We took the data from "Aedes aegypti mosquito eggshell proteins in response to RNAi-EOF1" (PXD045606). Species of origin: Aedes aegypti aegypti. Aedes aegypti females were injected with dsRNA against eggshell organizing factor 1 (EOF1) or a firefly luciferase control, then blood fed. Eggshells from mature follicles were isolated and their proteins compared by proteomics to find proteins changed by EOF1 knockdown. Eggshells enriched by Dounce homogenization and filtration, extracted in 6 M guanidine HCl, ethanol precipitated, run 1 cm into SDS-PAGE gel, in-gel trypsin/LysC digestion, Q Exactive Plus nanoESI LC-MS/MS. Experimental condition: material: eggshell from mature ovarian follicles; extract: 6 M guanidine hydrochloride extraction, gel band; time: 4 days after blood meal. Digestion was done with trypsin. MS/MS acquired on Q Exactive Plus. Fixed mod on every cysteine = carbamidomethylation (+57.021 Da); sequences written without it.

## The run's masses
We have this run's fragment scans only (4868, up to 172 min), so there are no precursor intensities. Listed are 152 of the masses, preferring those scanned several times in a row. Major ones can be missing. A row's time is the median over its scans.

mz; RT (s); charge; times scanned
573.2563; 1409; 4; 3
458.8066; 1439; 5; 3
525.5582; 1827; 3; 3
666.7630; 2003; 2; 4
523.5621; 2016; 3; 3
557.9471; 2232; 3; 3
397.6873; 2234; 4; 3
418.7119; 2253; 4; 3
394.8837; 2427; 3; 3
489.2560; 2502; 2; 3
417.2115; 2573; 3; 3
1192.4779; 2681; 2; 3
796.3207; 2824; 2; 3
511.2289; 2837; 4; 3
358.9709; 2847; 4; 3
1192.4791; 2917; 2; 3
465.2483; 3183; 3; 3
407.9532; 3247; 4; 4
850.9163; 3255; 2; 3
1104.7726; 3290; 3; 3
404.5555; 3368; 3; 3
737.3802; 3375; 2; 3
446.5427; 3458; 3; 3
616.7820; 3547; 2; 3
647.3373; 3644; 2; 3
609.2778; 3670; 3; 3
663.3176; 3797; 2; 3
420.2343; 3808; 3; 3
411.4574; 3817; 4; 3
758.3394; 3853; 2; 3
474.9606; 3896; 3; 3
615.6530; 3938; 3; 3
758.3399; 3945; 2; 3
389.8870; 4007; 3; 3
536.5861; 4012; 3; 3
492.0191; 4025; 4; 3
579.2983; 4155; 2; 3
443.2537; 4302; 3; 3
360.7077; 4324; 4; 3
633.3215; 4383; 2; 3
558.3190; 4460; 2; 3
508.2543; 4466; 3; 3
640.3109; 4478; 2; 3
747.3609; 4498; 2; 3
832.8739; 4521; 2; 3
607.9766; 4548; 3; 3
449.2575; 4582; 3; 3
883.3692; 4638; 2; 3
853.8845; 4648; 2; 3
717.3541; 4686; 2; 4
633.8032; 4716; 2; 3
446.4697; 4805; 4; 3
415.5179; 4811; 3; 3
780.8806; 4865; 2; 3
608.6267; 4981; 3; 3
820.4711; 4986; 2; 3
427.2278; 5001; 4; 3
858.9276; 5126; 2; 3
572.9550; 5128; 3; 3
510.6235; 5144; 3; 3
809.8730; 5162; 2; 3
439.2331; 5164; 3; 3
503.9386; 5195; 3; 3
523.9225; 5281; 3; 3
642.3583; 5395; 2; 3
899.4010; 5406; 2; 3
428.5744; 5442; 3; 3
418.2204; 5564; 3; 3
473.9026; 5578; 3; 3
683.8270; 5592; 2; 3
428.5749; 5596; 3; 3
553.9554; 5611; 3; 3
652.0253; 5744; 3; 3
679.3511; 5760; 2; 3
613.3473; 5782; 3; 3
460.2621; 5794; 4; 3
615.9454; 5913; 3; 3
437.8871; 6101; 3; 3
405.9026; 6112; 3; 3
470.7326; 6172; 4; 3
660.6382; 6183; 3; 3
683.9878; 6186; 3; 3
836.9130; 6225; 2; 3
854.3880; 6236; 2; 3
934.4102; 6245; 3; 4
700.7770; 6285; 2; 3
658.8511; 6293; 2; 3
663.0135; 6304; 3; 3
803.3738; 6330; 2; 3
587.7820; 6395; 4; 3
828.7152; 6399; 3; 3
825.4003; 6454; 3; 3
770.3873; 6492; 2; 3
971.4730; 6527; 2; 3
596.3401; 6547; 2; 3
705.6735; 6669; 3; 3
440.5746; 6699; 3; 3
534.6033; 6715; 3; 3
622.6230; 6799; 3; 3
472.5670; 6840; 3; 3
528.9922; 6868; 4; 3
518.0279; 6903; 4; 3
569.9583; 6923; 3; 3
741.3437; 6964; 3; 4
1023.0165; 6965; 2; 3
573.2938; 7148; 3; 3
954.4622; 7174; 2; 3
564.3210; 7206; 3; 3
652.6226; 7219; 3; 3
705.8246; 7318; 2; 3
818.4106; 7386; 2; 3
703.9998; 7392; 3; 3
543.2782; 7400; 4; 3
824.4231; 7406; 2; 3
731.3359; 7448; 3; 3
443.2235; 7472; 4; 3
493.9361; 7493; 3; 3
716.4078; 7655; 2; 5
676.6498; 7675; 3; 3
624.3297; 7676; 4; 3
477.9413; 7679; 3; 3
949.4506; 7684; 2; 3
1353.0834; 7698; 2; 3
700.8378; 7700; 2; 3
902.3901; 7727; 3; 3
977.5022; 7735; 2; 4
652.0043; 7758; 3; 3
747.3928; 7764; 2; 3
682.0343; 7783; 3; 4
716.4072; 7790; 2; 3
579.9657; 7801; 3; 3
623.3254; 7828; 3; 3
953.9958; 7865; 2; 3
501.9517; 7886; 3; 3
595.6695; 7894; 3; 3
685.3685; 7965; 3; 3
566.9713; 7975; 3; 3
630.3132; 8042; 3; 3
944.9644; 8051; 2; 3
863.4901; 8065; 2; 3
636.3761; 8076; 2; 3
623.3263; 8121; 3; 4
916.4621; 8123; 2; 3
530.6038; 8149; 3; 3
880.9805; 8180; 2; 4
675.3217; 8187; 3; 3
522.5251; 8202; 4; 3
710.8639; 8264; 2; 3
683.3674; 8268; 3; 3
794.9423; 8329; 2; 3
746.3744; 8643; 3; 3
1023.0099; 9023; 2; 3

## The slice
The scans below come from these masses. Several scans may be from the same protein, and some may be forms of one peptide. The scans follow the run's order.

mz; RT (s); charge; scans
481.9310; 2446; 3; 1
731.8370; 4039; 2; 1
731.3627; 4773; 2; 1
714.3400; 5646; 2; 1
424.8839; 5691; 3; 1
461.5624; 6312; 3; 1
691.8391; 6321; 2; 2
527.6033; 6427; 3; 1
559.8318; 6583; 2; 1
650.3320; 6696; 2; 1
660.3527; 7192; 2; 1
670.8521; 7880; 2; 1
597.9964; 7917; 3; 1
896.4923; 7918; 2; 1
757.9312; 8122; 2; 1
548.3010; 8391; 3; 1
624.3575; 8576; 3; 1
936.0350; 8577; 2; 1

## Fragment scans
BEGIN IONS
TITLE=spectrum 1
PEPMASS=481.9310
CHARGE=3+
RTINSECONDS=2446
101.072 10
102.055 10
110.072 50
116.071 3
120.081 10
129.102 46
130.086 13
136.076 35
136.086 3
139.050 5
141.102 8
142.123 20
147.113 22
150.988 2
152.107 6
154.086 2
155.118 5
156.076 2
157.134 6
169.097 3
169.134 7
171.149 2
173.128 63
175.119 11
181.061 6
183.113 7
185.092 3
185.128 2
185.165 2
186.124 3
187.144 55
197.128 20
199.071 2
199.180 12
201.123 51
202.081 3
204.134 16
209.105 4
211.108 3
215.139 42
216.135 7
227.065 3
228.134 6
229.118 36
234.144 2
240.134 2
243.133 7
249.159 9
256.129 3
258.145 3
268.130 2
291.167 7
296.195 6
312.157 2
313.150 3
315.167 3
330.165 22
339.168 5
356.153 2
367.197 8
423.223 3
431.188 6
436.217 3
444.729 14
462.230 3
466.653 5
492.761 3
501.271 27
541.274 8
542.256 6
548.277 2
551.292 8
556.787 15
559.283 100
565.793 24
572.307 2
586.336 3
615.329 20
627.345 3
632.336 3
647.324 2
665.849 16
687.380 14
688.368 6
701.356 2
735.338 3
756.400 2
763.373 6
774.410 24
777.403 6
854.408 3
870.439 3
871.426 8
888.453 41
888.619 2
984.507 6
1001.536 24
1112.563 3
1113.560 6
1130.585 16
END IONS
Peak identities:
y1 +K 147.113
y2 +G 204.134
y3 +S 291.167
y5 +GN 462.230
y6 +P 559.283
y7 +K 687.380
y8 +S 774.410
y9 +N 888.453
y9^2+ 444.729
y10 +I 1001.536
y10^2+ 501.271
y11 +E 1130.585
y11^2+ 565.793
y12^2+ +V 615.329
y13^2+ +T 665.849
b2 +IT 215.139
y1-18 129.102
y1-17 130.086
y2-18 186.124
y6-18 541.274
y6-17 542.256
y8-18 756.400
y9-18 870.439
y9-17 871.426
y9-17^2+ 436.217
y10-17 984.507
y10-17^2+ 492.761
y11-18 1112.563
y11-17 1113.560
y11-18^2+ 556.787
b2-18 197.128
b3-18 296.195
a2 187.144
TV-28 internal 173.128
TV-18 internal 183.113
TV internal 201.123
NS internal 202.081
VE-18 internal 211.108
SK internal 216.135
IN internal 228.134
VE internal 229.118
EI internal 243.133
TVE-18 internal 312.157
INS internal 315.167
TVE internal 330.165
PGNS internal 356.153
Imm-E 102.055
Suggested sequence: ITVEINSKPGNSGK
Match probability: 99%
Protein: Apolipophorins (5572681, A0A6I8TK86)

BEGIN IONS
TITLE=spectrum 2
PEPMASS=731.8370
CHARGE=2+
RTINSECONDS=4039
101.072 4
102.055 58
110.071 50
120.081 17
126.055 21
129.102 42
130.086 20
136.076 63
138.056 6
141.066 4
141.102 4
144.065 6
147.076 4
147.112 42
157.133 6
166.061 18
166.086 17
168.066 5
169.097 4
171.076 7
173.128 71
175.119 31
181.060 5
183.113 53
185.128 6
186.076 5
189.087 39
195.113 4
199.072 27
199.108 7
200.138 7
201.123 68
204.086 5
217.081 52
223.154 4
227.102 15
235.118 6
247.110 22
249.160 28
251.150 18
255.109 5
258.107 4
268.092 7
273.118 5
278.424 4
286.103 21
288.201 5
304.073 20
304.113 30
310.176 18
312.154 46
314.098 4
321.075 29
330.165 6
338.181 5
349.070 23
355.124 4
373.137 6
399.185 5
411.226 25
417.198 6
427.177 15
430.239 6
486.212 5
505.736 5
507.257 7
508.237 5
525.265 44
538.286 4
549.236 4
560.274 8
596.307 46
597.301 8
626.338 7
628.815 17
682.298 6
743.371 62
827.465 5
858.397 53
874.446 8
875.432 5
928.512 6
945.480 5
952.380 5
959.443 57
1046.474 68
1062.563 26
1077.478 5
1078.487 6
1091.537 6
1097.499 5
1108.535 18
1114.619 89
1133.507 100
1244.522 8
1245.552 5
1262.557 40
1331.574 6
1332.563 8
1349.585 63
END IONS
Peak identities:
y1 +K 147.112
y2 +Y 310.176
y3 +T 411.226
y4 +N 525.265
y5 +A 596.307
y6 +F 743.371
y7 +D 858.397
y8 +T 959.443
y9 +S 1046.474
y10 +S 1133.507
y11 +E 1262.557
y12 +S 1349.585
b2 +IS 201.123
b3 +E 330.165
b4 +S 417.198
y1-18 129.102
y1-17 130.086
y4-18 507.257
y4-17 508.237
y12-18 1331.574
y12-17 1332.563
b2-18 183.113
b3-18 312.154
b4-18 399.185
a2 173.128
ST-18 internal 171.076
ST internal 189.087
SE-18 internal 199.072
SE internal 217.081
SES-18 internal 286.103
SES internal 304.113
Imm-E 102.055
Imm-F 120.081
Imm-Y 136.076
Suggested sequence: ISESSTDFANTYK
Match probability: 99%
Protein: Apolipophorins (5572681, A0A6I8TK86)

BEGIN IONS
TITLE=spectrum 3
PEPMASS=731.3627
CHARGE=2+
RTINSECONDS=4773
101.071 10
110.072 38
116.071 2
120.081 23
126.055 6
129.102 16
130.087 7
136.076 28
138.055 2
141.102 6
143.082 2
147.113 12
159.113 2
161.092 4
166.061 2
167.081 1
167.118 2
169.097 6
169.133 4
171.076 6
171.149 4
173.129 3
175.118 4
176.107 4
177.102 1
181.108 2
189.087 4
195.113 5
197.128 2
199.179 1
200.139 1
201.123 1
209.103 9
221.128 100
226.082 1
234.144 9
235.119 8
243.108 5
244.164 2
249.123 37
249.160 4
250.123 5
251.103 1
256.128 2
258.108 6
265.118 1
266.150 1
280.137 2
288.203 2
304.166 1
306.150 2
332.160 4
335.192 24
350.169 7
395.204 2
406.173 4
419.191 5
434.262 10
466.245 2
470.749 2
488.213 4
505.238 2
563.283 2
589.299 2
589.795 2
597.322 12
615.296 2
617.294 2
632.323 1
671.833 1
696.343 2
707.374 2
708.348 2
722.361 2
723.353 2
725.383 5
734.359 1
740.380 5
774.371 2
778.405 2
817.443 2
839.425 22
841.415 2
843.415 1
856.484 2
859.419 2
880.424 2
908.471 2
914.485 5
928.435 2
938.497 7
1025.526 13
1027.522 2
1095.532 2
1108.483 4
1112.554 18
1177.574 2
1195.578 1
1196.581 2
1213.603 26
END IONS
Peak identities:
y1 +K 147.113
y2 +S 234.144
y3 +T 335.192
y4 +V 434.262
y5 +Y 597.322
y6 +Q 725.383
y7 +N 839.425
y8 +V 938.497
y9 +S 1025.526
y10 +S 1112.554
y11 +T 1213.603
b2 +TF 249.123
b3 +T 350.169
y1-18 129.102
y1-17 130.087
y6-18 707.374
y10-17 1095.532
y11-17 1196.581
y12-18^2+ 671.833
b3-18 332.160
b4-18 419.191
a2 221.128
parent-18^2+ 722.361
TS-28 internal 161.092
TS-18 internal 171.076
VT-28 internal 173.129
TS internal 189.087
VT internal 201.123
NQ internal 243.108
NQY internal 406.173
VNQY internal 505.238
Imm-Q 101.071
Imm-F 120.081
Imm-Y 136.076
Suggested sequence: TFTSSVNQYVTSK
Match probability: 99%
Protein: Apolipophorins (5572681, A0A6I8TK86)

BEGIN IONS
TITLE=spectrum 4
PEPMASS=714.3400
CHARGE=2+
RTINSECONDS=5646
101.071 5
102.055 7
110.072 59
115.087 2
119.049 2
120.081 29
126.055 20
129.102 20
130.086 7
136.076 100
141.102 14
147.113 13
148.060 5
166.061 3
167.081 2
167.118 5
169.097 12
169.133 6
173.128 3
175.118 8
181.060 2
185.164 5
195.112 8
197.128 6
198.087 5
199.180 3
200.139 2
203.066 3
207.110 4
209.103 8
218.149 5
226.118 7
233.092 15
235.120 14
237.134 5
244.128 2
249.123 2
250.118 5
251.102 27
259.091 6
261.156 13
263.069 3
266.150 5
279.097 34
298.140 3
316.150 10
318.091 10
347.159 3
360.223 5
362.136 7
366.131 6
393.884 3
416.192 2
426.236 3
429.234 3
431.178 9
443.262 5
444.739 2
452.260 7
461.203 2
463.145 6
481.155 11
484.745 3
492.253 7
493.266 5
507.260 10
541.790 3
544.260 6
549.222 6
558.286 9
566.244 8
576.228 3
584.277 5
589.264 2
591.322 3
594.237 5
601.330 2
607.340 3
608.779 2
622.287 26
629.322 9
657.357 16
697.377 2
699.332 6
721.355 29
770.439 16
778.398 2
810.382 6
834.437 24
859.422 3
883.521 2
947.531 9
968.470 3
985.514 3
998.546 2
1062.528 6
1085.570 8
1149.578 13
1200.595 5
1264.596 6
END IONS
Peak identities:
y1 +K 147.113
y2 +N 261.156
y3 +V 360.223
y4 +M(+15.99) 507.260
y5 +D 622.287
y6 +V 721.355
y7 +L 834.437
y8 +L 947.531
y10 +SD 1149.578
y11 +D 1264.596
b2 +YD 279.097
b3 +S 366.131
b4 +D 481.155
b5 +L 594.237
y1-18 129.102
y1-17 130.086
y2-17 244.128
y4-64 443.262
y5-64 558.286
y6-64 657.357
y7-64 770.439
y8-64 883.521
y9-64 998.546
b4-18 463.145
b5-18 576.228
a2 251.102
a5 566.244
SDL-18 internal 298.140
SDL internal 316.150
DSD internal 318.091
VDM(+15.99) internal 362.136
SDLL internal 429.234
DSDL internal 431.178
VDM(+15.99)V internal 461.203
Imm-Y 136.076
Suggested sequence: YDSDLLVDM(+15.99)VNK
Match probability: 99%
Protein: Apolipophorins (5572681, A0A6I8TK86)

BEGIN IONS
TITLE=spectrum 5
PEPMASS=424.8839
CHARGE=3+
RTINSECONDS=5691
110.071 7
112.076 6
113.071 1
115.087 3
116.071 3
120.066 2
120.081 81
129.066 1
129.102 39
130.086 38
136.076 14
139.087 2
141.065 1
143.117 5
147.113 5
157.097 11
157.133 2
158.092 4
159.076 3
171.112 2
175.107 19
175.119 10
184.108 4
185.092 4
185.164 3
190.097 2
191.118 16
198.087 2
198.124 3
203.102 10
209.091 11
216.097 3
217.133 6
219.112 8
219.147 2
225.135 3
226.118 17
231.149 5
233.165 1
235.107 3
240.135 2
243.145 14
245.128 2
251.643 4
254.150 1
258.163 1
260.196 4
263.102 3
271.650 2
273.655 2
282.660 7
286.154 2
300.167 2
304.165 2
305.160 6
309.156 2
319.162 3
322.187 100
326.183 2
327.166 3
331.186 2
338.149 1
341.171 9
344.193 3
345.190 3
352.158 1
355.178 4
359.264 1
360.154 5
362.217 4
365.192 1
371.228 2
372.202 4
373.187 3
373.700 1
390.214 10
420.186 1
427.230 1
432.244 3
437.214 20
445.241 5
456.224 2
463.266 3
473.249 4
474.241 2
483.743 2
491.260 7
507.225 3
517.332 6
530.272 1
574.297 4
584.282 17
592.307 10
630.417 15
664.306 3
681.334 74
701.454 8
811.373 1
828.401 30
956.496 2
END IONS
Peak identities:
y1 +R 175.119
y2 +F 322.187
y3 +D 437.214
y3^2+ 219.112
y4 +F 584.282
y5 +P 681.334
y5^2+ 341.171
y6 +F 828.401
y7 +K 956.496
b2 +TT 203.102
b4 +NK 445.241
b5 +F 592.307
y1-17 158.092
y2-17 305.160
y3-17 420.186
y5-17 664.306
y6-17 811.373
b2-18 185.092
b4-18 427.230
b5-18 574.297
a2 175.107
TN-18 internal 198.087
TN internal 216.097
FP-28 internal 217.133
FD-28 internal 235.107
NK internal 243.145
FP internal 245.128
FD internal 263.102
TNK-18 internal 326.183
TNK internal 344.193
PFD internal 360.154
NKF internal 390.214
TNKF internal 491.260
FPFD internal 507.225
Imm-F 120.081
Suggested sequence: TTNKFPFDFR
Match probability: 99%
Protein: Apolipophorins (5572681, A0A6I8TK86)

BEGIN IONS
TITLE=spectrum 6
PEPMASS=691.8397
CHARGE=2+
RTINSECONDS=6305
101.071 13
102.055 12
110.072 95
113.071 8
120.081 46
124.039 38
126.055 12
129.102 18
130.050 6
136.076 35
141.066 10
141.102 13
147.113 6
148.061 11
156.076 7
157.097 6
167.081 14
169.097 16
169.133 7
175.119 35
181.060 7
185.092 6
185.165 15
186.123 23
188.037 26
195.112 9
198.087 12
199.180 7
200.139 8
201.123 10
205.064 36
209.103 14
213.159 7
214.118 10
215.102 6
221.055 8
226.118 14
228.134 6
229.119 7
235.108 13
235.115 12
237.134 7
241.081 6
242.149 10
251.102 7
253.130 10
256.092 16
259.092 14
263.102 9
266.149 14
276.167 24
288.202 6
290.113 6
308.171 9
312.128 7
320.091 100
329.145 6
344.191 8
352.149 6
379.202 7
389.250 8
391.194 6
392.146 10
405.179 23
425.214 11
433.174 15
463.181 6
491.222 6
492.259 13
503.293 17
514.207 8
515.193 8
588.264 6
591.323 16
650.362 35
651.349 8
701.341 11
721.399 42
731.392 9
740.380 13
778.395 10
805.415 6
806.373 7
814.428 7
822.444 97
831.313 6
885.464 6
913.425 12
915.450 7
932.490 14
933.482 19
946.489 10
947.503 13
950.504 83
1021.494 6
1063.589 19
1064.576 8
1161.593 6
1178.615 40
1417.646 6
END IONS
Peak identities:
y1 +R 175.119
y2 +L 288.202
y3 +T 389.250
y4 +N 503.293
y5 +F 650.362
y6 +A 721.399
y7 +T 822.444
y8 +Q 950.504
y9 +L 1063.589
y10 +D 1178.615
b2 +GM(+15.99) 205.064
b3 +D 320.091
b4 +L 433.174
y7-17 805.415
y8-18 932.490
y8-17 933.482
y10-17 1161.593
b2-64 141.066
b3-64 256.092
a4 405.179
Imm-Q 101.071
Imm-F 120.081
Suggested sequence: GM(+15.99)DLQTAFNTLR
Match probability: 99%
Protein: Apolipophorins (5572681, A0A6I8TK86)

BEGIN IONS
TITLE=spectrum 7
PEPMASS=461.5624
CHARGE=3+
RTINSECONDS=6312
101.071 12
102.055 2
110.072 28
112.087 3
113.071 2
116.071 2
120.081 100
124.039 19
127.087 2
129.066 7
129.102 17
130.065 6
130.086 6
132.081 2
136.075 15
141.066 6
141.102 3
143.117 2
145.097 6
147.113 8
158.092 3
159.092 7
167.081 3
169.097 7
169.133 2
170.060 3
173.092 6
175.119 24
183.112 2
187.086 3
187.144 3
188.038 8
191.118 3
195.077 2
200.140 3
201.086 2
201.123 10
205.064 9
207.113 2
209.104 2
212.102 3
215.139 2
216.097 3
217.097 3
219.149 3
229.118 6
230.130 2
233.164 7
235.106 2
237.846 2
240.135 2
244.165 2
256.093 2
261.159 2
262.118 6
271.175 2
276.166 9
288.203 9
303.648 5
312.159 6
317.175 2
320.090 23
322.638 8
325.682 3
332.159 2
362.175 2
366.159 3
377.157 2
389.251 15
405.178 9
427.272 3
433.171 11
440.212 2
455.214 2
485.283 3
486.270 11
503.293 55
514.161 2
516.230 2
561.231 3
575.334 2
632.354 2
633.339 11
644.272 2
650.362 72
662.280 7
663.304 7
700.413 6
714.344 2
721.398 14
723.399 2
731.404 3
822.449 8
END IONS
Same neutral mass as scan 6, in a different charge state and at about the same time. Recurring here: scan 6's b4, y1, y2, y3, y4, y5, y6 and y7.
Peak identities:
y1 +R 175.119
y2 +L 288.203
y3 +T 389.251
y4 +N 503.293
y5 +F 650.362
y5^2+ 325.682
y6 +A 721.398
y7 +T 822.449
b2 +GM(+15.99) 205.064
b3 +D 320.090
b4 +L 433.171
b5 +Q 561.231
b6 +T 662.280
y1-17 158.092
y2-17 271.175
y4-18 485.283
y4-17 486.270
y5-18 632.354
y5-17 633.339
y5-17^2+ 317.175
b2-64 141.066
b3-64 256.093
b6-18 644.272
a4 405.178
TA-28 internal 145.097
TA internal 173.092
TL-28 internal 187.144
DL-28 internal 201.123
TL internal 215.139
NT internal 216.097
DL internal 229.118
FN internal 262.118
Imm-Q 101.071
Imm-R-17 112.087
Imm-F 120.081
Suggested sequence: GM(+15.99)DLQTAFNTLR
Match probability: 99%
Protein: Apolipophorins (5572681, A0A6I8TK86)

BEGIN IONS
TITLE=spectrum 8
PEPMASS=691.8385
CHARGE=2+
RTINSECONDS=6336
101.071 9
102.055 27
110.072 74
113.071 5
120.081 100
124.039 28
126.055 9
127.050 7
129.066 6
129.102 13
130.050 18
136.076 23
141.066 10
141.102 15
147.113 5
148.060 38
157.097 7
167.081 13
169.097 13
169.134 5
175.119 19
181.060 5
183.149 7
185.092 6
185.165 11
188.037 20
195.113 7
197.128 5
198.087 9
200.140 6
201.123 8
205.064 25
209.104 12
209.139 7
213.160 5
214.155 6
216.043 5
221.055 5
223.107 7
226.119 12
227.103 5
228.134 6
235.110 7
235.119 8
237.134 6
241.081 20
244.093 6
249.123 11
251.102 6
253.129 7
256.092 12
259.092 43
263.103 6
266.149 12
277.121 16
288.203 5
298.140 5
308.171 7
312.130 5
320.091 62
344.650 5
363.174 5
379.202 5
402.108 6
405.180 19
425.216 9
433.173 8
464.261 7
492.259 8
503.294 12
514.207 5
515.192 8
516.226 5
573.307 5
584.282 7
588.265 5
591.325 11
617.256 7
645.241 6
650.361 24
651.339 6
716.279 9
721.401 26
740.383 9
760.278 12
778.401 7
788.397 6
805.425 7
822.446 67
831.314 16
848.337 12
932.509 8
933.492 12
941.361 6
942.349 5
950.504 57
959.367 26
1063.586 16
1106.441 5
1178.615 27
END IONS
The same precursor as scan 6. Shared peaks include that scan's y2, y4, y5, y6, y7, y8, y9 and y10.
Peak identities:
y1 +R 175.119
y2 +L 288.203
y4 +NT 503.294
y5 +F 650.361
y6 +A 721.401
y7 +T 822.446
y8 +Q 950.504
y9 +L 1063.586
y10 +D 1178.615
b2 +GM(+15.99) 205.064
b3 +D 320.091
b4 +L 433.173
y7-17 805.425
b2-64 141.066
b3-64 256.092
a4 405.180
Imm-Q 101.071
Imm-F 120.081
Suggested sequence: GM(+15.99)DLQTAFNTLR
Match probability: 99%
Protein: Apolipophorins (5572681, A0A6I8TK86)

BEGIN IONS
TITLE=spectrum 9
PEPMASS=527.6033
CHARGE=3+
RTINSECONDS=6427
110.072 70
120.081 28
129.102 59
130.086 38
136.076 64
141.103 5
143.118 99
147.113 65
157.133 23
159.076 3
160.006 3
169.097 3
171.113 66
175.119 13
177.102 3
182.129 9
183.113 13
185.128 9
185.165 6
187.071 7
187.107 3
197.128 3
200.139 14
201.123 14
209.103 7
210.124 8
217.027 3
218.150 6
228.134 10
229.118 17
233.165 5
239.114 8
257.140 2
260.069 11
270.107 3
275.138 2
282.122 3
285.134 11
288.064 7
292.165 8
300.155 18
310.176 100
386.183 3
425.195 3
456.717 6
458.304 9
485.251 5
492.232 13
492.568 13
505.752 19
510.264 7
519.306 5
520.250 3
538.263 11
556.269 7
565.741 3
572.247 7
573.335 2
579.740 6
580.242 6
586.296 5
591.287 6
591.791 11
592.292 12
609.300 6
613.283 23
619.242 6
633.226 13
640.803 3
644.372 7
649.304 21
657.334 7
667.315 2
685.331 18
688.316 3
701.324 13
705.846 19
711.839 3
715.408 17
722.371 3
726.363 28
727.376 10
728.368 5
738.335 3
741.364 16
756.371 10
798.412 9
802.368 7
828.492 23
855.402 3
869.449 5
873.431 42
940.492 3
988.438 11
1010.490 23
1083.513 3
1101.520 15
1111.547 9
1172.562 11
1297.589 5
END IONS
Peak identities:
y1 +K 147.113
y2 +Y 310.176
y3 +D 425.195
y5 +ST 613.283
y6 +L 726.363
y7 +F 873.431
y8 +H 1010.490
y8^2+ 505.752
y9 +T 1111.547
y9^2+ 556.269
y10^2+ +A 591.791
y11 +D 1297.589
y11^2+ 649.304
y12^2+ +L 705.846
y13^2+ +A 741.364
b2 +VA 171.113
y1-18 129.102
y1-17 130.086
y2-18 292.165
y11-17^2+ 640.803
a2 143.118
AL-28 internal 157.133
DA-28 internal 159.076
LS-18 internal 183.113
AL internal 185.128
DA internal 187.071
LS internal 201.123
LD internal 229.118
TH internal 239.114
HF-28 internal 257.140
HF internal 285.134
ALD internal 300.155
THF internal 386.183
HFLS internal 485.251
Imm-H 110.072
Imm-F 120.081
Imm-Y 136.076
y10^2+ iso1 592.292
Suggested sequence: VALDATHFLSTDYK
Match probability: 99%
Protein: Apolipophorins (5572681, A0A6I8TK86)

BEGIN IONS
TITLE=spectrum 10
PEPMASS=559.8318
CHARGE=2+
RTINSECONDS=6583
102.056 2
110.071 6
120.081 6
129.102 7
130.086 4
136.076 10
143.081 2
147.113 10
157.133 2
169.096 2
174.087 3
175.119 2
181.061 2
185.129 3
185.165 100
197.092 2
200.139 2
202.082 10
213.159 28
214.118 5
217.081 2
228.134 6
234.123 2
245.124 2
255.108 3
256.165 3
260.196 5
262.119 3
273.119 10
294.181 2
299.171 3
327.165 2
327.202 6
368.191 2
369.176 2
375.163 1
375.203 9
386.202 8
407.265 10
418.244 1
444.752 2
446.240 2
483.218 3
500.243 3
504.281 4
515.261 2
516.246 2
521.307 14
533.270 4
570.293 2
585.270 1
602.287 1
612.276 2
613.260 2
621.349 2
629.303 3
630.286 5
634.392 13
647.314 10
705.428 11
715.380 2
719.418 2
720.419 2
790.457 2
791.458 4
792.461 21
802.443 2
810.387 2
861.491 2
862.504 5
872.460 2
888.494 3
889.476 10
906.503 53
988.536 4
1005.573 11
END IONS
Peak identities:
y1 +K 147.113
y2 +L 260.196
y3 +F 407.265
y4 +N 521.307
y5 +L 634.392
y6 +A 705.428
y7 +S 792.461
y8 +N 906.503
y9 +V 1005.573
b2 +IV 213.159
b3 +N 327.202
y1-18 129.102
y1-17 130.086
y4-17 504.281
y8-18 888.494
y8-17 889.476
y8-18^2+ 444.752
y9-17 988.536
a2 185.165
AL-28 internal 157.133
NS-28 internal 174.087
AL internal 185.129
LN-28 internal 200.139
NS internal 202.082
VN internal 214.118
LN internal 228.134
NF-28 internal 234.123
NSA-18 internal 255.108
NF internal 262.119
NSA internal 273.119
ALN internal 299.171
LNF internal 375.203
NSAL internal 386.202
ALNF internal 446.240
Imm-F 120.081
Suggested sequence: IVNSALNFLK
Match probability: 99%
Protein: Apolipophorins (5572681, A0A6I8TK86)

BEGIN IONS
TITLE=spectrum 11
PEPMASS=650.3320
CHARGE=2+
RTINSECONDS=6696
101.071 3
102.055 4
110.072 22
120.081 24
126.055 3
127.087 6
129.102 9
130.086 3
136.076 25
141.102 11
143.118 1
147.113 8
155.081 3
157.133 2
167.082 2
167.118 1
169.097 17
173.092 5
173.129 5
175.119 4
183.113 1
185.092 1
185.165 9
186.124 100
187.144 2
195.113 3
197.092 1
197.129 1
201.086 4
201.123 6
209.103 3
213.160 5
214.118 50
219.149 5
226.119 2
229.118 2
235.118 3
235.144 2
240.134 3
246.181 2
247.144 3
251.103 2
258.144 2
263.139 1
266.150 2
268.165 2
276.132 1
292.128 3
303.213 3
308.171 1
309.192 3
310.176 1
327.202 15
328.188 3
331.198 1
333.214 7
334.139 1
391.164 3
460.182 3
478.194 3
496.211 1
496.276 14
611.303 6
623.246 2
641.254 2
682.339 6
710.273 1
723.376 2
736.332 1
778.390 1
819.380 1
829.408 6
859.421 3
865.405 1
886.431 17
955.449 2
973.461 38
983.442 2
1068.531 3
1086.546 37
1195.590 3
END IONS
Peak identities:
y1 +K 147.113
y2 +V 246.181
y3 +S 333.214
y4 +Y 496.276
y5 +D 611.303
y6 +A 682.339
y7 +F 829.408
y8 +G 886.431
y9 +S 973.461
y10 +L 1086.546
b2 +NV 214.118
b3 +L 327.202
y1-18 129.102
y1-17 130.086
y9-18 955.449
y10-18 1068.531
b2-17 197.092
b3-18 309.192
b3-17 310.176
a2 186.124
LS-28 internal 173.129
LS-18 internal 183.113
VL-28 internal 185.165
LS internal 201.123
VL internal 213.160
LSG-18 internal 240.134
YS internal 251.103
LSG internal 258.144
GFA internal 276.132
SGF internal 292.128
FAD internal 334.139
Imm-F 120.081
Imm-Y 136.076
Suggested sequence: NVLSGFADYSVK
Match probability: 99%
Protein: Apolipophorins (5572681, A0A6I8TK86)

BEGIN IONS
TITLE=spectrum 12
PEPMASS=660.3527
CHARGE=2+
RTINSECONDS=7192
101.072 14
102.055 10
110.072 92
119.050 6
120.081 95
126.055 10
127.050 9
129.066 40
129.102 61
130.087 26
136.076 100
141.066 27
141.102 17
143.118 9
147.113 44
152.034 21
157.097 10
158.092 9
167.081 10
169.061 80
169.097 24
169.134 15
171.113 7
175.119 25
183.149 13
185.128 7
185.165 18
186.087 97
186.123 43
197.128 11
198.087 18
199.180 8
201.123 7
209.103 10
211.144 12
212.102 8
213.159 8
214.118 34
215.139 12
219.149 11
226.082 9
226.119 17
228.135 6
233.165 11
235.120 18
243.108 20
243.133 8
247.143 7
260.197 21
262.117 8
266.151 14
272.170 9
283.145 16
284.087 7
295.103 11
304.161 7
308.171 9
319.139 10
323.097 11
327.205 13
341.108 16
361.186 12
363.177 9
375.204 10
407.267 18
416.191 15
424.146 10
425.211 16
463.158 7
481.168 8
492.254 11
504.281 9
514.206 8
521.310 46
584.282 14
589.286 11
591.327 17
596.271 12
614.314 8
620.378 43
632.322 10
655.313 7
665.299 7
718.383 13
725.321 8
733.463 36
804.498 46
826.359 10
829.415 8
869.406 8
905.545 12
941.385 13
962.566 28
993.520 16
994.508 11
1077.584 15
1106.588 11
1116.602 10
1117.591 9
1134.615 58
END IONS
Peak identities:
y1 +K 147.113
y2 +L 260.197
y3 +F 407.267
y4 +N 521.310
y5 +V 620.378
y6 +L 733.463
y7 +A 804.498
y8 +T 905.545
y9 +G 962.566
y11 +GD 1134.615
b2 +GQ 186.087
b3 +G 243.108
y1-18 129.102
y1-17 130.087
y4-17 504.281
y11-18 1116.602
y11-17 1117.591
b2-17 169.061
b3-17 226.082
b4-17 341.108
a2 158.092
LVN internal 327.205
VNF internal 361.186
NFL internal 375.204
Imm-Q 101.072
Imm-F 120.081
Suggested sequence: GQGDGTALVNFLK
Match probability: 99%
Protein: Apolipophorins (5572681, A0A6I8TK86)

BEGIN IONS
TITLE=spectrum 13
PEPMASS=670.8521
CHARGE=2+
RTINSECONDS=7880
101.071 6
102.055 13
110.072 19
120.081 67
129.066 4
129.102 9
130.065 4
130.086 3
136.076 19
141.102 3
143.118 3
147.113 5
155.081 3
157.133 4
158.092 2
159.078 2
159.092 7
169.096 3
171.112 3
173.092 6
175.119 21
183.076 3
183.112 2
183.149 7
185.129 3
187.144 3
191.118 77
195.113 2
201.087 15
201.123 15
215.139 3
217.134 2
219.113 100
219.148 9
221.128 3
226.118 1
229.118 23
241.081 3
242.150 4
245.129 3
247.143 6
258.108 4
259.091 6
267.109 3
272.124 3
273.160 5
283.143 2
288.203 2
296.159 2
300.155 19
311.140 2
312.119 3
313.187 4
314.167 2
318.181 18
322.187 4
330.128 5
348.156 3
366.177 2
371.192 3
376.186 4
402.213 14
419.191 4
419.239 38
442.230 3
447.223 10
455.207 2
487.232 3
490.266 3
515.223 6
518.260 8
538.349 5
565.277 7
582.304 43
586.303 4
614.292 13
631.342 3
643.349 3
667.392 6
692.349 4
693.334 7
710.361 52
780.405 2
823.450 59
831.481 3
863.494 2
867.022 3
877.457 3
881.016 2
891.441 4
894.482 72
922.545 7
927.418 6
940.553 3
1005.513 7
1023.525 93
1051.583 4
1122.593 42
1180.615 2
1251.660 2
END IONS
Peak identities:
y1 +R 175.119
y2 +F 322.187
y3 +P 419.239
y4 +Y 582.304
y5 +Q 710.361
y6 +L 823.450
y7 +A 894.482
y8 +E 1023.525
y9 +V 1122.593
b2 +AF 219.113
b3 +V 318.181
b4 +E 447.223
b5 +A 518.260
b6 +L 631.342
y1-17 158.092
y3-17 402.213
y4-17 565.277
y5-17 693.334
y7-17 877.457
y8-18 1005.513
y10-18 1251.660
a2 191.118
a5 490.266
AL-28 internal 157.133
EA-28 internal 173.092
EA-18 internal 183.076
AL internal 185.129
EA internal 201.087
VE-28 internal 201.123
PF-28 internal 217.134
FV-28 internal 219.148
VE internal 229.118
LQ internal 242.150
PF internal 245.129
FV internal 247.143
VEA internal 300.155
ALQ internal 313.187
FVE internal 376.186
EALQ internal 442.230
Imm-Q 101.071
Imm-E 102.055
Imm-F 120.081
Imm-Y 136.076
Suggested sequence: AFVEALQYPFR
Match probability: 99%
Protein: Apolipophorins (5572681, A0A6I8TK86)

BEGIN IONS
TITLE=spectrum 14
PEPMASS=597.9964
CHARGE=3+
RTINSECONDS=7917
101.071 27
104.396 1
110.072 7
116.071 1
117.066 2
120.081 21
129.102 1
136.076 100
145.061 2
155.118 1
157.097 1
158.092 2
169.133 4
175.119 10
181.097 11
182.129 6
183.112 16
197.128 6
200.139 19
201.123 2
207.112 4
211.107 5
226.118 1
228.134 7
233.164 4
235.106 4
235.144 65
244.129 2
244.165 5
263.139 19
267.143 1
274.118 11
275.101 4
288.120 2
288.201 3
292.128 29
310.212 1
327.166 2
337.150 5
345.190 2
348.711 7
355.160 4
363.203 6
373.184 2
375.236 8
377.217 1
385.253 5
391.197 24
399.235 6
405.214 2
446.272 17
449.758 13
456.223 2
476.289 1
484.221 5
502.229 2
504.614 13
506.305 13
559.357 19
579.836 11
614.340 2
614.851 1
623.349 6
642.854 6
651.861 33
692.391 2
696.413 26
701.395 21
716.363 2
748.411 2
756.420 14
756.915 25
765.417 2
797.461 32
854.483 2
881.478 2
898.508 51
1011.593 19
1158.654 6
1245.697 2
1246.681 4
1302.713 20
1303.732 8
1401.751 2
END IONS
Peak identities:
y1 +R 175.119
y2 +L 288.201
y3 +S 375.236
y4 +A 446.272
y5 +L 559.357
y6 +H 696.413
y6^2+ 348.711
y7 +T 797.461
y7^2+ 399.235
y8 +T 898.508
y8^2+ 449.758
y9 +L 1011.593
y9^2+ 506.305
y10 +F 1158.654
y10^2+ 579.836
y11 +S 1245.697
y11^2+ 623.349
y12 +G 1302.713
y12^2+ 651.861
y13^2+ +V 701.395
y14^2+ +Q 765.417
b2 +VY 263.139
b3 +Q 391.197
y1-17 158.092
y8-17 881.478
y11-18^2+ 614.340
y12-18^2+ 642.854
y13-18^2+ 692.391
y14-18^2+ 756.420
y14-17^2+ 756.915
b3-18 373.184
a2 235.144
a3 363.203
GS-28 internal 117.066
VG-28 internal 129.102
GS internal 145.061
VG internal 157.097
SL-18 internal 183.112
QV-28 internal 200.139
SL internal 201.123
SF-28 internal 207.112
VGS-18 internal 226.118
QV internal 228.134
SF internal 235.106
VGS internal 244.129
YQ internal 292.128
GSFL internal 405.214
Imm-Q 101.071
Imm-H 110.072
Imm-F 120.081
Imm-Y 136.076
Suggested sequence: VYQVGSFLTTHLASLR
Match probability: 99%
Protein: Apolipophorins (5572681, A0A6I8TK86)

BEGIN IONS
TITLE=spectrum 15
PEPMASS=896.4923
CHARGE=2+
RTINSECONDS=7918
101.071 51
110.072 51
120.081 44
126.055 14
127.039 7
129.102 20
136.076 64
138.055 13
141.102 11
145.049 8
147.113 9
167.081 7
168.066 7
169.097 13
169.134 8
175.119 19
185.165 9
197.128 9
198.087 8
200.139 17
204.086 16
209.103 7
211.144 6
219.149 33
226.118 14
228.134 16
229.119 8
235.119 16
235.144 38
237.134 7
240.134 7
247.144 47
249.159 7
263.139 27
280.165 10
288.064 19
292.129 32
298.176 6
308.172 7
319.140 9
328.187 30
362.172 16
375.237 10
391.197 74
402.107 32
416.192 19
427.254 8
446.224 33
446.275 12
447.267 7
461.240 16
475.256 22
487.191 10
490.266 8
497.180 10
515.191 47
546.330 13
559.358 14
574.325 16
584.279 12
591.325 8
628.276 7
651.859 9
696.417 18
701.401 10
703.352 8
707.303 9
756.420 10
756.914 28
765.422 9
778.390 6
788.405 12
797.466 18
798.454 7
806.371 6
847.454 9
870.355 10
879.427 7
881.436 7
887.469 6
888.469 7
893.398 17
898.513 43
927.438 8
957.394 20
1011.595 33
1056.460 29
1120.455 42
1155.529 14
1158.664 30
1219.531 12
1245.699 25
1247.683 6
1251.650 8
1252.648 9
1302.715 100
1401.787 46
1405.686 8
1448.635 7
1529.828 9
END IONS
Same neutral mass as scan 14, at another charge and at about the same time. Shared peaks include that scan's y8, y9, y10, y11, y12, y12^2+, y13^2+ and y14^2+.
Peak identities:
y1 +R 175.119
y3 +SL 375.237
y4 +A 446.275
y5 +L 559.358
y6 +H 696.417
y7 +T 797.466
y8 +T 898.513
y9 +L 1011.595
y10 +F 1158.664
y11 +S 1245.699
y12 +G 1302.715
y12^2+ 651.859
y13 +V 1401.787
y13^2+ 701.401
y14 +Q 1529.828
y14^2+ 765.422
b2 +VY 263.139
b3 +Q 391.197
b4 +V 490.266
y14-18^2+ 756.420
y14-17^2+ 756.914
a2 235.144
QV-28 internal 200.139
QV internal 228.134
YQ internal 292.129
Imm-Q 101.071
Imm-H 110.072
Imm-F 120.081
Imm-Y 136.076
Suggested sequence: VYQVGSFLTTHLASLR
Match probability: 99%
Protein: Apolipophorins (5572681, A0A6I8TK86)
Probable second peptide in the scan: VFVDLVYSYNM(+15.99)PSDK (2+), giving y1 147.113, b2 247.144, y4 446.224, b4 461.240, b5 574.325, y6 707.303, y8 957.394, y10 1219.531

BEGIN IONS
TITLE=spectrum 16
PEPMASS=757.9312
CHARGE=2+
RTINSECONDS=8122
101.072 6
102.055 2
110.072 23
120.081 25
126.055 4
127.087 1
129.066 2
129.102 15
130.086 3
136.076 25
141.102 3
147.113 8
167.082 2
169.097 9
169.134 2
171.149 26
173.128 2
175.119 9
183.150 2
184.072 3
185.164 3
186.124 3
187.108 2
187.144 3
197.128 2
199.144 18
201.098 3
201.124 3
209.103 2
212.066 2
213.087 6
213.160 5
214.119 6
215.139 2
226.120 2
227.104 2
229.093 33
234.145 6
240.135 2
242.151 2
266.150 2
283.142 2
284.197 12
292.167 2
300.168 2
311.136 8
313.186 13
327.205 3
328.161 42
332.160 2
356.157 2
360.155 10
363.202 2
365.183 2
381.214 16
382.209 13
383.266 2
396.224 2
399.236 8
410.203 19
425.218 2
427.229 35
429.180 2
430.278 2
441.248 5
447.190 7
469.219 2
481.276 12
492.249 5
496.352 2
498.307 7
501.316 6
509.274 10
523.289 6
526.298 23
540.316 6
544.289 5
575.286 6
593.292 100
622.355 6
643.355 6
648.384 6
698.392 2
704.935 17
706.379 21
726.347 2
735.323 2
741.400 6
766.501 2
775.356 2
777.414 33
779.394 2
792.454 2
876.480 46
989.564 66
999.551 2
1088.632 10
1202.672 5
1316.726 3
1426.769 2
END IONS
Peak identities:
y1 +K 147.113
y2 +S 234.145
y3 +F 381.214
y5 +PD 593.292
y6 +L 706.379
y7 +A 777.414
y8 +V 876.480
y9 +I 989.564
y10 +V 1088.632
y11 +N 1202.672
y12 +N 1316.726
b2 +VV 199.144
b3 +N 313.186
b4 +N 427.229
b5 +V 526.298
y1-18 129.102
y1-17 130.086
y3-18 363.202
y5-18 575.286
b4-17 410.203
b5-17 509.274
b6-17 622.355
b8-17 792.454
a2 171.149
a4 399.236
VI-28 internal 185.164
VN-28 internal 186.124
NN-28 internal 201.098
PD internal 213.087
VI internal 213.160
VN internal 214.119
NN internal 229.093
IVA internal 284.197
VNN internal 328.161
PDF internal 360.155
VIVA internal 383.266
NNVI internal 441.248
PDFS internal 447.190
Imm-F 120.081
Suggested sequence: VVNNVIVALPDFSK
Match probability: 99%
Protein: Apolipophorins (5572681, A0A6I8TK86)

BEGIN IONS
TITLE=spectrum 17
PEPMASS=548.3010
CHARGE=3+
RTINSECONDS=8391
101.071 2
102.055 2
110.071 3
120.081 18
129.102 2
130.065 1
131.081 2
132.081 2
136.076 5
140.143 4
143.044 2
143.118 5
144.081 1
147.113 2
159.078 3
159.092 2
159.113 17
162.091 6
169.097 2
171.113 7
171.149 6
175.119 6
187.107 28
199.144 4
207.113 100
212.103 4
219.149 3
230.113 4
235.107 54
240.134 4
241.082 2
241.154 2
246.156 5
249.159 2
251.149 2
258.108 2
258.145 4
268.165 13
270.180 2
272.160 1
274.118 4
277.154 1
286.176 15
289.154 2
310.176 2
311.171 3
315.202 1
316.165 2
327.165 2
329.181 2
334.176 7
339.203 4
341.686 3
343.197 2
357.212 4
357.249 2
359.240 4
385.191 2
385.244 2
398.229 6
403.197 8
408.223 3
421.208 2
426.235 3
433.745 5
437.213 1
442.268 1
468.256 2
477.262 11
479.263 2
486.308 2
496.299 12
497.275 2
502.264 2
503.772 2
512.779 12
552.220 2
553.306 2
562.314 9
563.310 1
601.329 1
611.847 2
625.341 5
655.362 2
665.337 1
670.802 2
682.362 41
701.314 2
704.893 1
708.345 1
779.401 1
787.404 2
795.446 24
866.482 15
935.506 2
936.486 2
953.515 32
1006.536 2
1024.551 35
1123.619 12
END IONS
Peak identities:
y1 +R 175.119
y2 +A 246.156
y3 +I 359.240
y4 +H 496.299
y5 +E 625.341
y6 +G 682.362
y6^2+ 341.686
y7 +L 795.446
y7^2+ 398.229
y8 +A 866.482
y8^2+ 433.745
y9 +S 953.515
y9^2+ 477.262
y10 +A 1024.551
y10^2+ 512.779
y11 +V 1123.619
y11^2+ 562.314
y12^2+ +V 611.847
y13^2+ +S 655.362
y14^2+ +V 704.893
b2 +SF 235.107
b3 +V 334.176
b4 +S 421.208
y6-17 665.337
y9-18 935.506
y9-17 936.486
y9-18^2+ 468.256
y10-18 1006.536
y10-18^2+ 503.772
y11-18^2+ 553.306
b3-18 316.165
b4-18 403.197
b5-18 502.264
b6-18 601.329
a2 207.113
AS-28 internal 131.081
VA-28 internal 143.118
AS internal 159.078
VS-28 internal 159.113
VS-18 internal 169.097
VA internal 171.113
VV-28 internal 171.149
VS internal 187.107
VV internal 199.144
ASA-18 internal 212.103
ASA internal 230.113
VAS-18 internal 240.134
HI internal 251.149
VAS internal 258.145
VSV-18 internal 268.165
VVA internal 270.180
SAL internal 272.160
VSV internal 286.176
VASA internal 329.181
ASAL internal 343.197
SVVA internal 357.212
VSVV internal 385.244
LGEH internal 437.213
Imm-E 102.055
Imm-H 110.071
Imm-F 120.081
Suggested sequence: SFVSVVASALGEHIAR
Match probability: 99%
Protein: Apolipophorins (5572681, A0A6I8TK86)

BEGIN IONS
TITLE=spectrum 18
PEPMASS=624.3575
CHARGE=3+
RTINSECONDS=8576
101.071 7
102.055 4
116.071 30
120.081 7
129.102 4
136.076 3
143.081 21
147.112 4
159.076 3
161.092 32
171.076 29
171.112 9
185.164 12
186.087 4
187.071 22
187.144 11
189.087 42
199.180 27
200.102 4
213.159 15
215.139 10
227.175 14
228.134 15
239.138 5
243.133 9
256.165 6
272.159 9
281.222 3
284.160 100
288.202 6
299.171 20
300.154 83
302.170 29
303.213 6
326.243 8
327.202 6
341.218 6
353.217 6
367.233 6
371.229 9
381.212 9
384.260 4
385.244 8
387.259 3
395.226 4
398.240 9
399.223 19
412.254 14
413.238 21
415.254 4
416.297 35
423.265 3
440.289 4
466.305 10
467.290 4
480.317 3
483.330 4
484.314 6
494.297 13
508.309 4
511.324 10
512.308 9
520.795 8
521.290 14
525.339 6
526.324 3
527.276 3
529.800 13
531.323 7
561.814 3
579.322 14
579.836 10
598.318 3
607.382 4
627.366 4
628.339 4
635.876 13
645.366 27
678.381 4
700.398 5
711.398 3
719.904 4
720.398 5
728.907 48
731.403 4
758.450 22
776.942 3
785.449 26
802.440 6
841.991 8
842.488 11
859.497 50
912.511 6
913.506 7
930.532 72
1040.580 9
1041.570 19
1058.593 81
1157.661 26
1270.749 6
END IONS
Peak identities:
y1 +K 147.112
y2 +R 303.213
y3 +L 416.297
y4 +D 531.323
y5 +N 645.366
y6 +I 758.450
y7 +T 859.497
y8 +A 930.532
y9 +Q 1058.593
y9^2+ 529.800
y10 +V 1157.661
y11 +L 1270.749
y11^2+ 635.876
y12^2+ +E 700.398
y13^2+ +G 728.907
y14^2+ +L 785.449
y15^2+ +L 841.991
b2 +ST 189.087
b3 +L 302.170
b4 +L 415.254
y1-18 129.102
y5-17 628.339
y8-17 913.506
y9-18 1040.580
y9-17 1041.570
y9-18^2+ 520.795
y9-17^2+ 521.290
y13-18^2+ 719.904
y13-17^2+ 720.398
y14-17^2+ 776.942
b2-18 171.076
b3-18 284.160
a2 161.092
a4 387.259
GE-28 internal 159.076
LG internal 171.112
LV-28 internal 185.164
GE internal 187.071
TL-28 internal 187.144
LL-28 internal 199.180
QA internal 200.102
LV internal 213.159
TL internal 215.139
LL internal 227.175
VQ internal 228.134
EL internal 243.133
VQA internal 299.171
LGE internal 300.154
LVQ internal 341.218
TLLG internal 385.244
GELV internal 399.223
LVQA internal 412.254
LLGE internal 413.238
Imm-Q 101.071
Imm-E 102.055
y15^2+ iso1 842.488
Suggested sequence: STLLGELVQATINDLRK
Match probability: 99%
Protein: Apolipophorins (5572681, A0A6I8TK86)

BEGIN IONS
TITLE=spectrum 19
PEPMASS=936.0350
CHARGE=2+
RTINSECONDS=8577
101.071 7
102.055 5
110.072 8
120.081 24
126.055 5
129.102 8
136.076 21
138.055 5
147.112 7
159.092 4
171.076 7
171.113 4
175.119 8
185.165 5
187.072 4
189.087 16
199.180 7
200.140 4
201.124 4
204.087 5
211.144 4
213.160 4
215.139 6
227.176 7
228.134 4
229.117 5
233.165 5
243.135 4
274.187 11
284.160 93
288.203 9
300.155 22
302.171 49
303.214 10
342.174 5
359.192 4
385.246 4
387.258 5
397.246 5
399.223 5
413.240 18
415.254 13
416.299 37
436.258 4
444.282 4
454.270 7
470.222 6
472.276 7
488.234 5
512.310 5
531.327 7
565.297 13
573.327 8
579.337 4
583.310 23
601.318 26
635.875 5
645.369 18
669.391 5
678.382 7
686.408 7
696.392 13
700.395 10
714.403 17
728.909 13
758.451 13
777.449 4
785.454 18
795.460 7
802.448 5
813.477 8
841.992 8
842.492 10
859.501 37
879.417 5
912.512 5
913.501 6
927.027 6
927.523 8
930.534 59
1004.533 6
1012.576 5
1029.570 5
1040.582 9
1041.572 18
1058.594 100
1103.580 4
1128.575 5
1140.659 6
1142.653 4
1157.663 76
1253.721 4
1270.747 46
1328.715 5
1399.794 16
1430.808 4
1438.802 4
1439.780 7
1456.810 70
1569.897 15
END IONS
The same neutral mass as scan 18, at another charge and at about the same time. The peaks in common include that scan's y9, y10, y11, y11^2+, y12^2+, y13^2+, y14^2+ and y15^2+.
Peak identities:
y1 +K 147.112
y2 +R 303.214
y3 +L 416.299
y4 +D 531.327
y5 +N 645.369
y6 +I 758.451
y7 +T 859.501
y8 +A 930.534
y9 +Q 1058.594
y10 +V 1157.663
y10^2+ 579.337
y11 +L 1270.747
y11^2+ 635.875
y12 +E 1399.794
y12^2+ 700.395
y13 +G 1456.810
y13^2+ 728.909
y14 +L 1569.897
y14^2+ 785.454
y15^2+ +L 841.992
b2 +ST 189.087
b3 +L 302.171
b4 +L 415.254
b5 +G 472.276
b6 +E 601.318
b7 +L 714.403
b8 +V 813.477
y1-18 129.102
y8-17 913.501
y9-18 1040.582
y9-17 1041.572
y11-17 1253.721
y13-18 1438.802
y13-17 1439.780
b2-18 171.076
b3-18 284.160
b4-18 397.246
b5-18 454.270
b6-18 583.310
b7-18 696.392
b8-18 795.460
a4 387.258
a5 444.282
a6 573.327
a7 686.408
parent-18^2+ 927.027
parent-17^2+ 927.523
LG internal 171.113
LV-28 internal 185.165
GE internal 187.072
LL-28 internal 199.180
VQ-28 internal 200.140
DL-28 internal 201.124
LV internal 213.160
TL internal 215.139
LL internal 227.176
VQ internal 228.134
DL internal 229.117
EL internal 243.135
LGE internal 300.155
TLLG internal 385.246
GELV internal 399.223
LLGE internal 413.240
Imm-Q 101.071
Imm-E 102.055
y15^2+ iso1 842.492
Suggested sequence: STLLGELVQATINDLRK
Match probability: 99%
Protein: Apolipophorins (5572681, A0A6I8TK86)

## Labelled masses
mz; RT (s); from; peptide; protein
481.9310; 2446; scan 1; ITVEINSKPGNSGK; Apolipophorins (A0A6I8TK86)
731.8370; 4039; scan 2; ISESSTDFANTYK; Apolipophorins (A0A6I8TK86)
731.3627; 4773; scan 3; TFTSSVNQYVTSK; Apolipophorins (A0A6I8TK86)
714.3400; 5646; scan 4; YDSDLLVDM(+15.99)VNK; Apolipophorins (A0A6I8TK86)
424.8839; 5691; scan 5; TTNKFPFDFR; Apolipophorins (A0A6I8TK86)
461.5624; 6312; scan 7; GM(+15.99)DLQTAFNTLR; Apolipophorins (A0A6I8TK86)
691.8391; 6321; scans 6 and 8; GM(+15.99)DLQTAFNTLR; Apolipophorins (A0A6I8TK86)
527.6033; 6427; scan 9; VALDATHFLSTDYK; Apolipophorins (A0A6I8TK86)
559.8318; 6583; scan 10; IVNSALNFLK; Apolipophorins (A0A6I8TK86)
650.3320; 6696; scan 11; NVLSGFADYSVK; Apolipophorins (A0A6I8TK86)
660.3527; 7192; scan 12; GQGDGTALVNFLK; Apolipophorins (A0A6I8TK86)
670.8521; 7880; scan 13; AFVEALQYPFR; Apolipophorins (A0A6I8TK86)
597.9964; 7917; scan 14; VYQVGSFLTTHLASLR; Apolipophorins (A0A6I8TK86)
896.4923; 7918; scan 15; VYQVGSFLTTHLASLR; Apolipophorins (A0A6I8TK86)
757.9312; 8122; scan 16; VVNNVIVALPDFSK; Apolipophorins (A0A6I8TK86)
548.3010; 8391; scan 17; SFVSVVASALGEHIAR; Apolipophorins (A0A6I8TK86)
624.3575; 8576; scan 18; STLLGELVQATINDLRK; Apolipophorins (A0A6I8TK86)
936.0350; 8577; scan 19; STLLGELVQATINDLRK; Apolipophorins (A0A6I8TK86)

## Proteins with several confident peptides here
- Scans 1, 2, 3, 4, 5, 6, 7, 8, 9, 10, 11, 12, 13, 14, 15, 16, 17, 18 and 19: 15 peptides of Apolipophorins (5572681, A0A6I8TK86). These scans cover residues 521-530, 567-582, 601-610, 688-699, 1430-1442, 1929-1942, 1954-1965, 2385-2398, 2440-2453, 2656-2668, 2914-2926, 3049-3065, 3151-3161, 3256-3267 and 3289-3304 of its 3343 residues.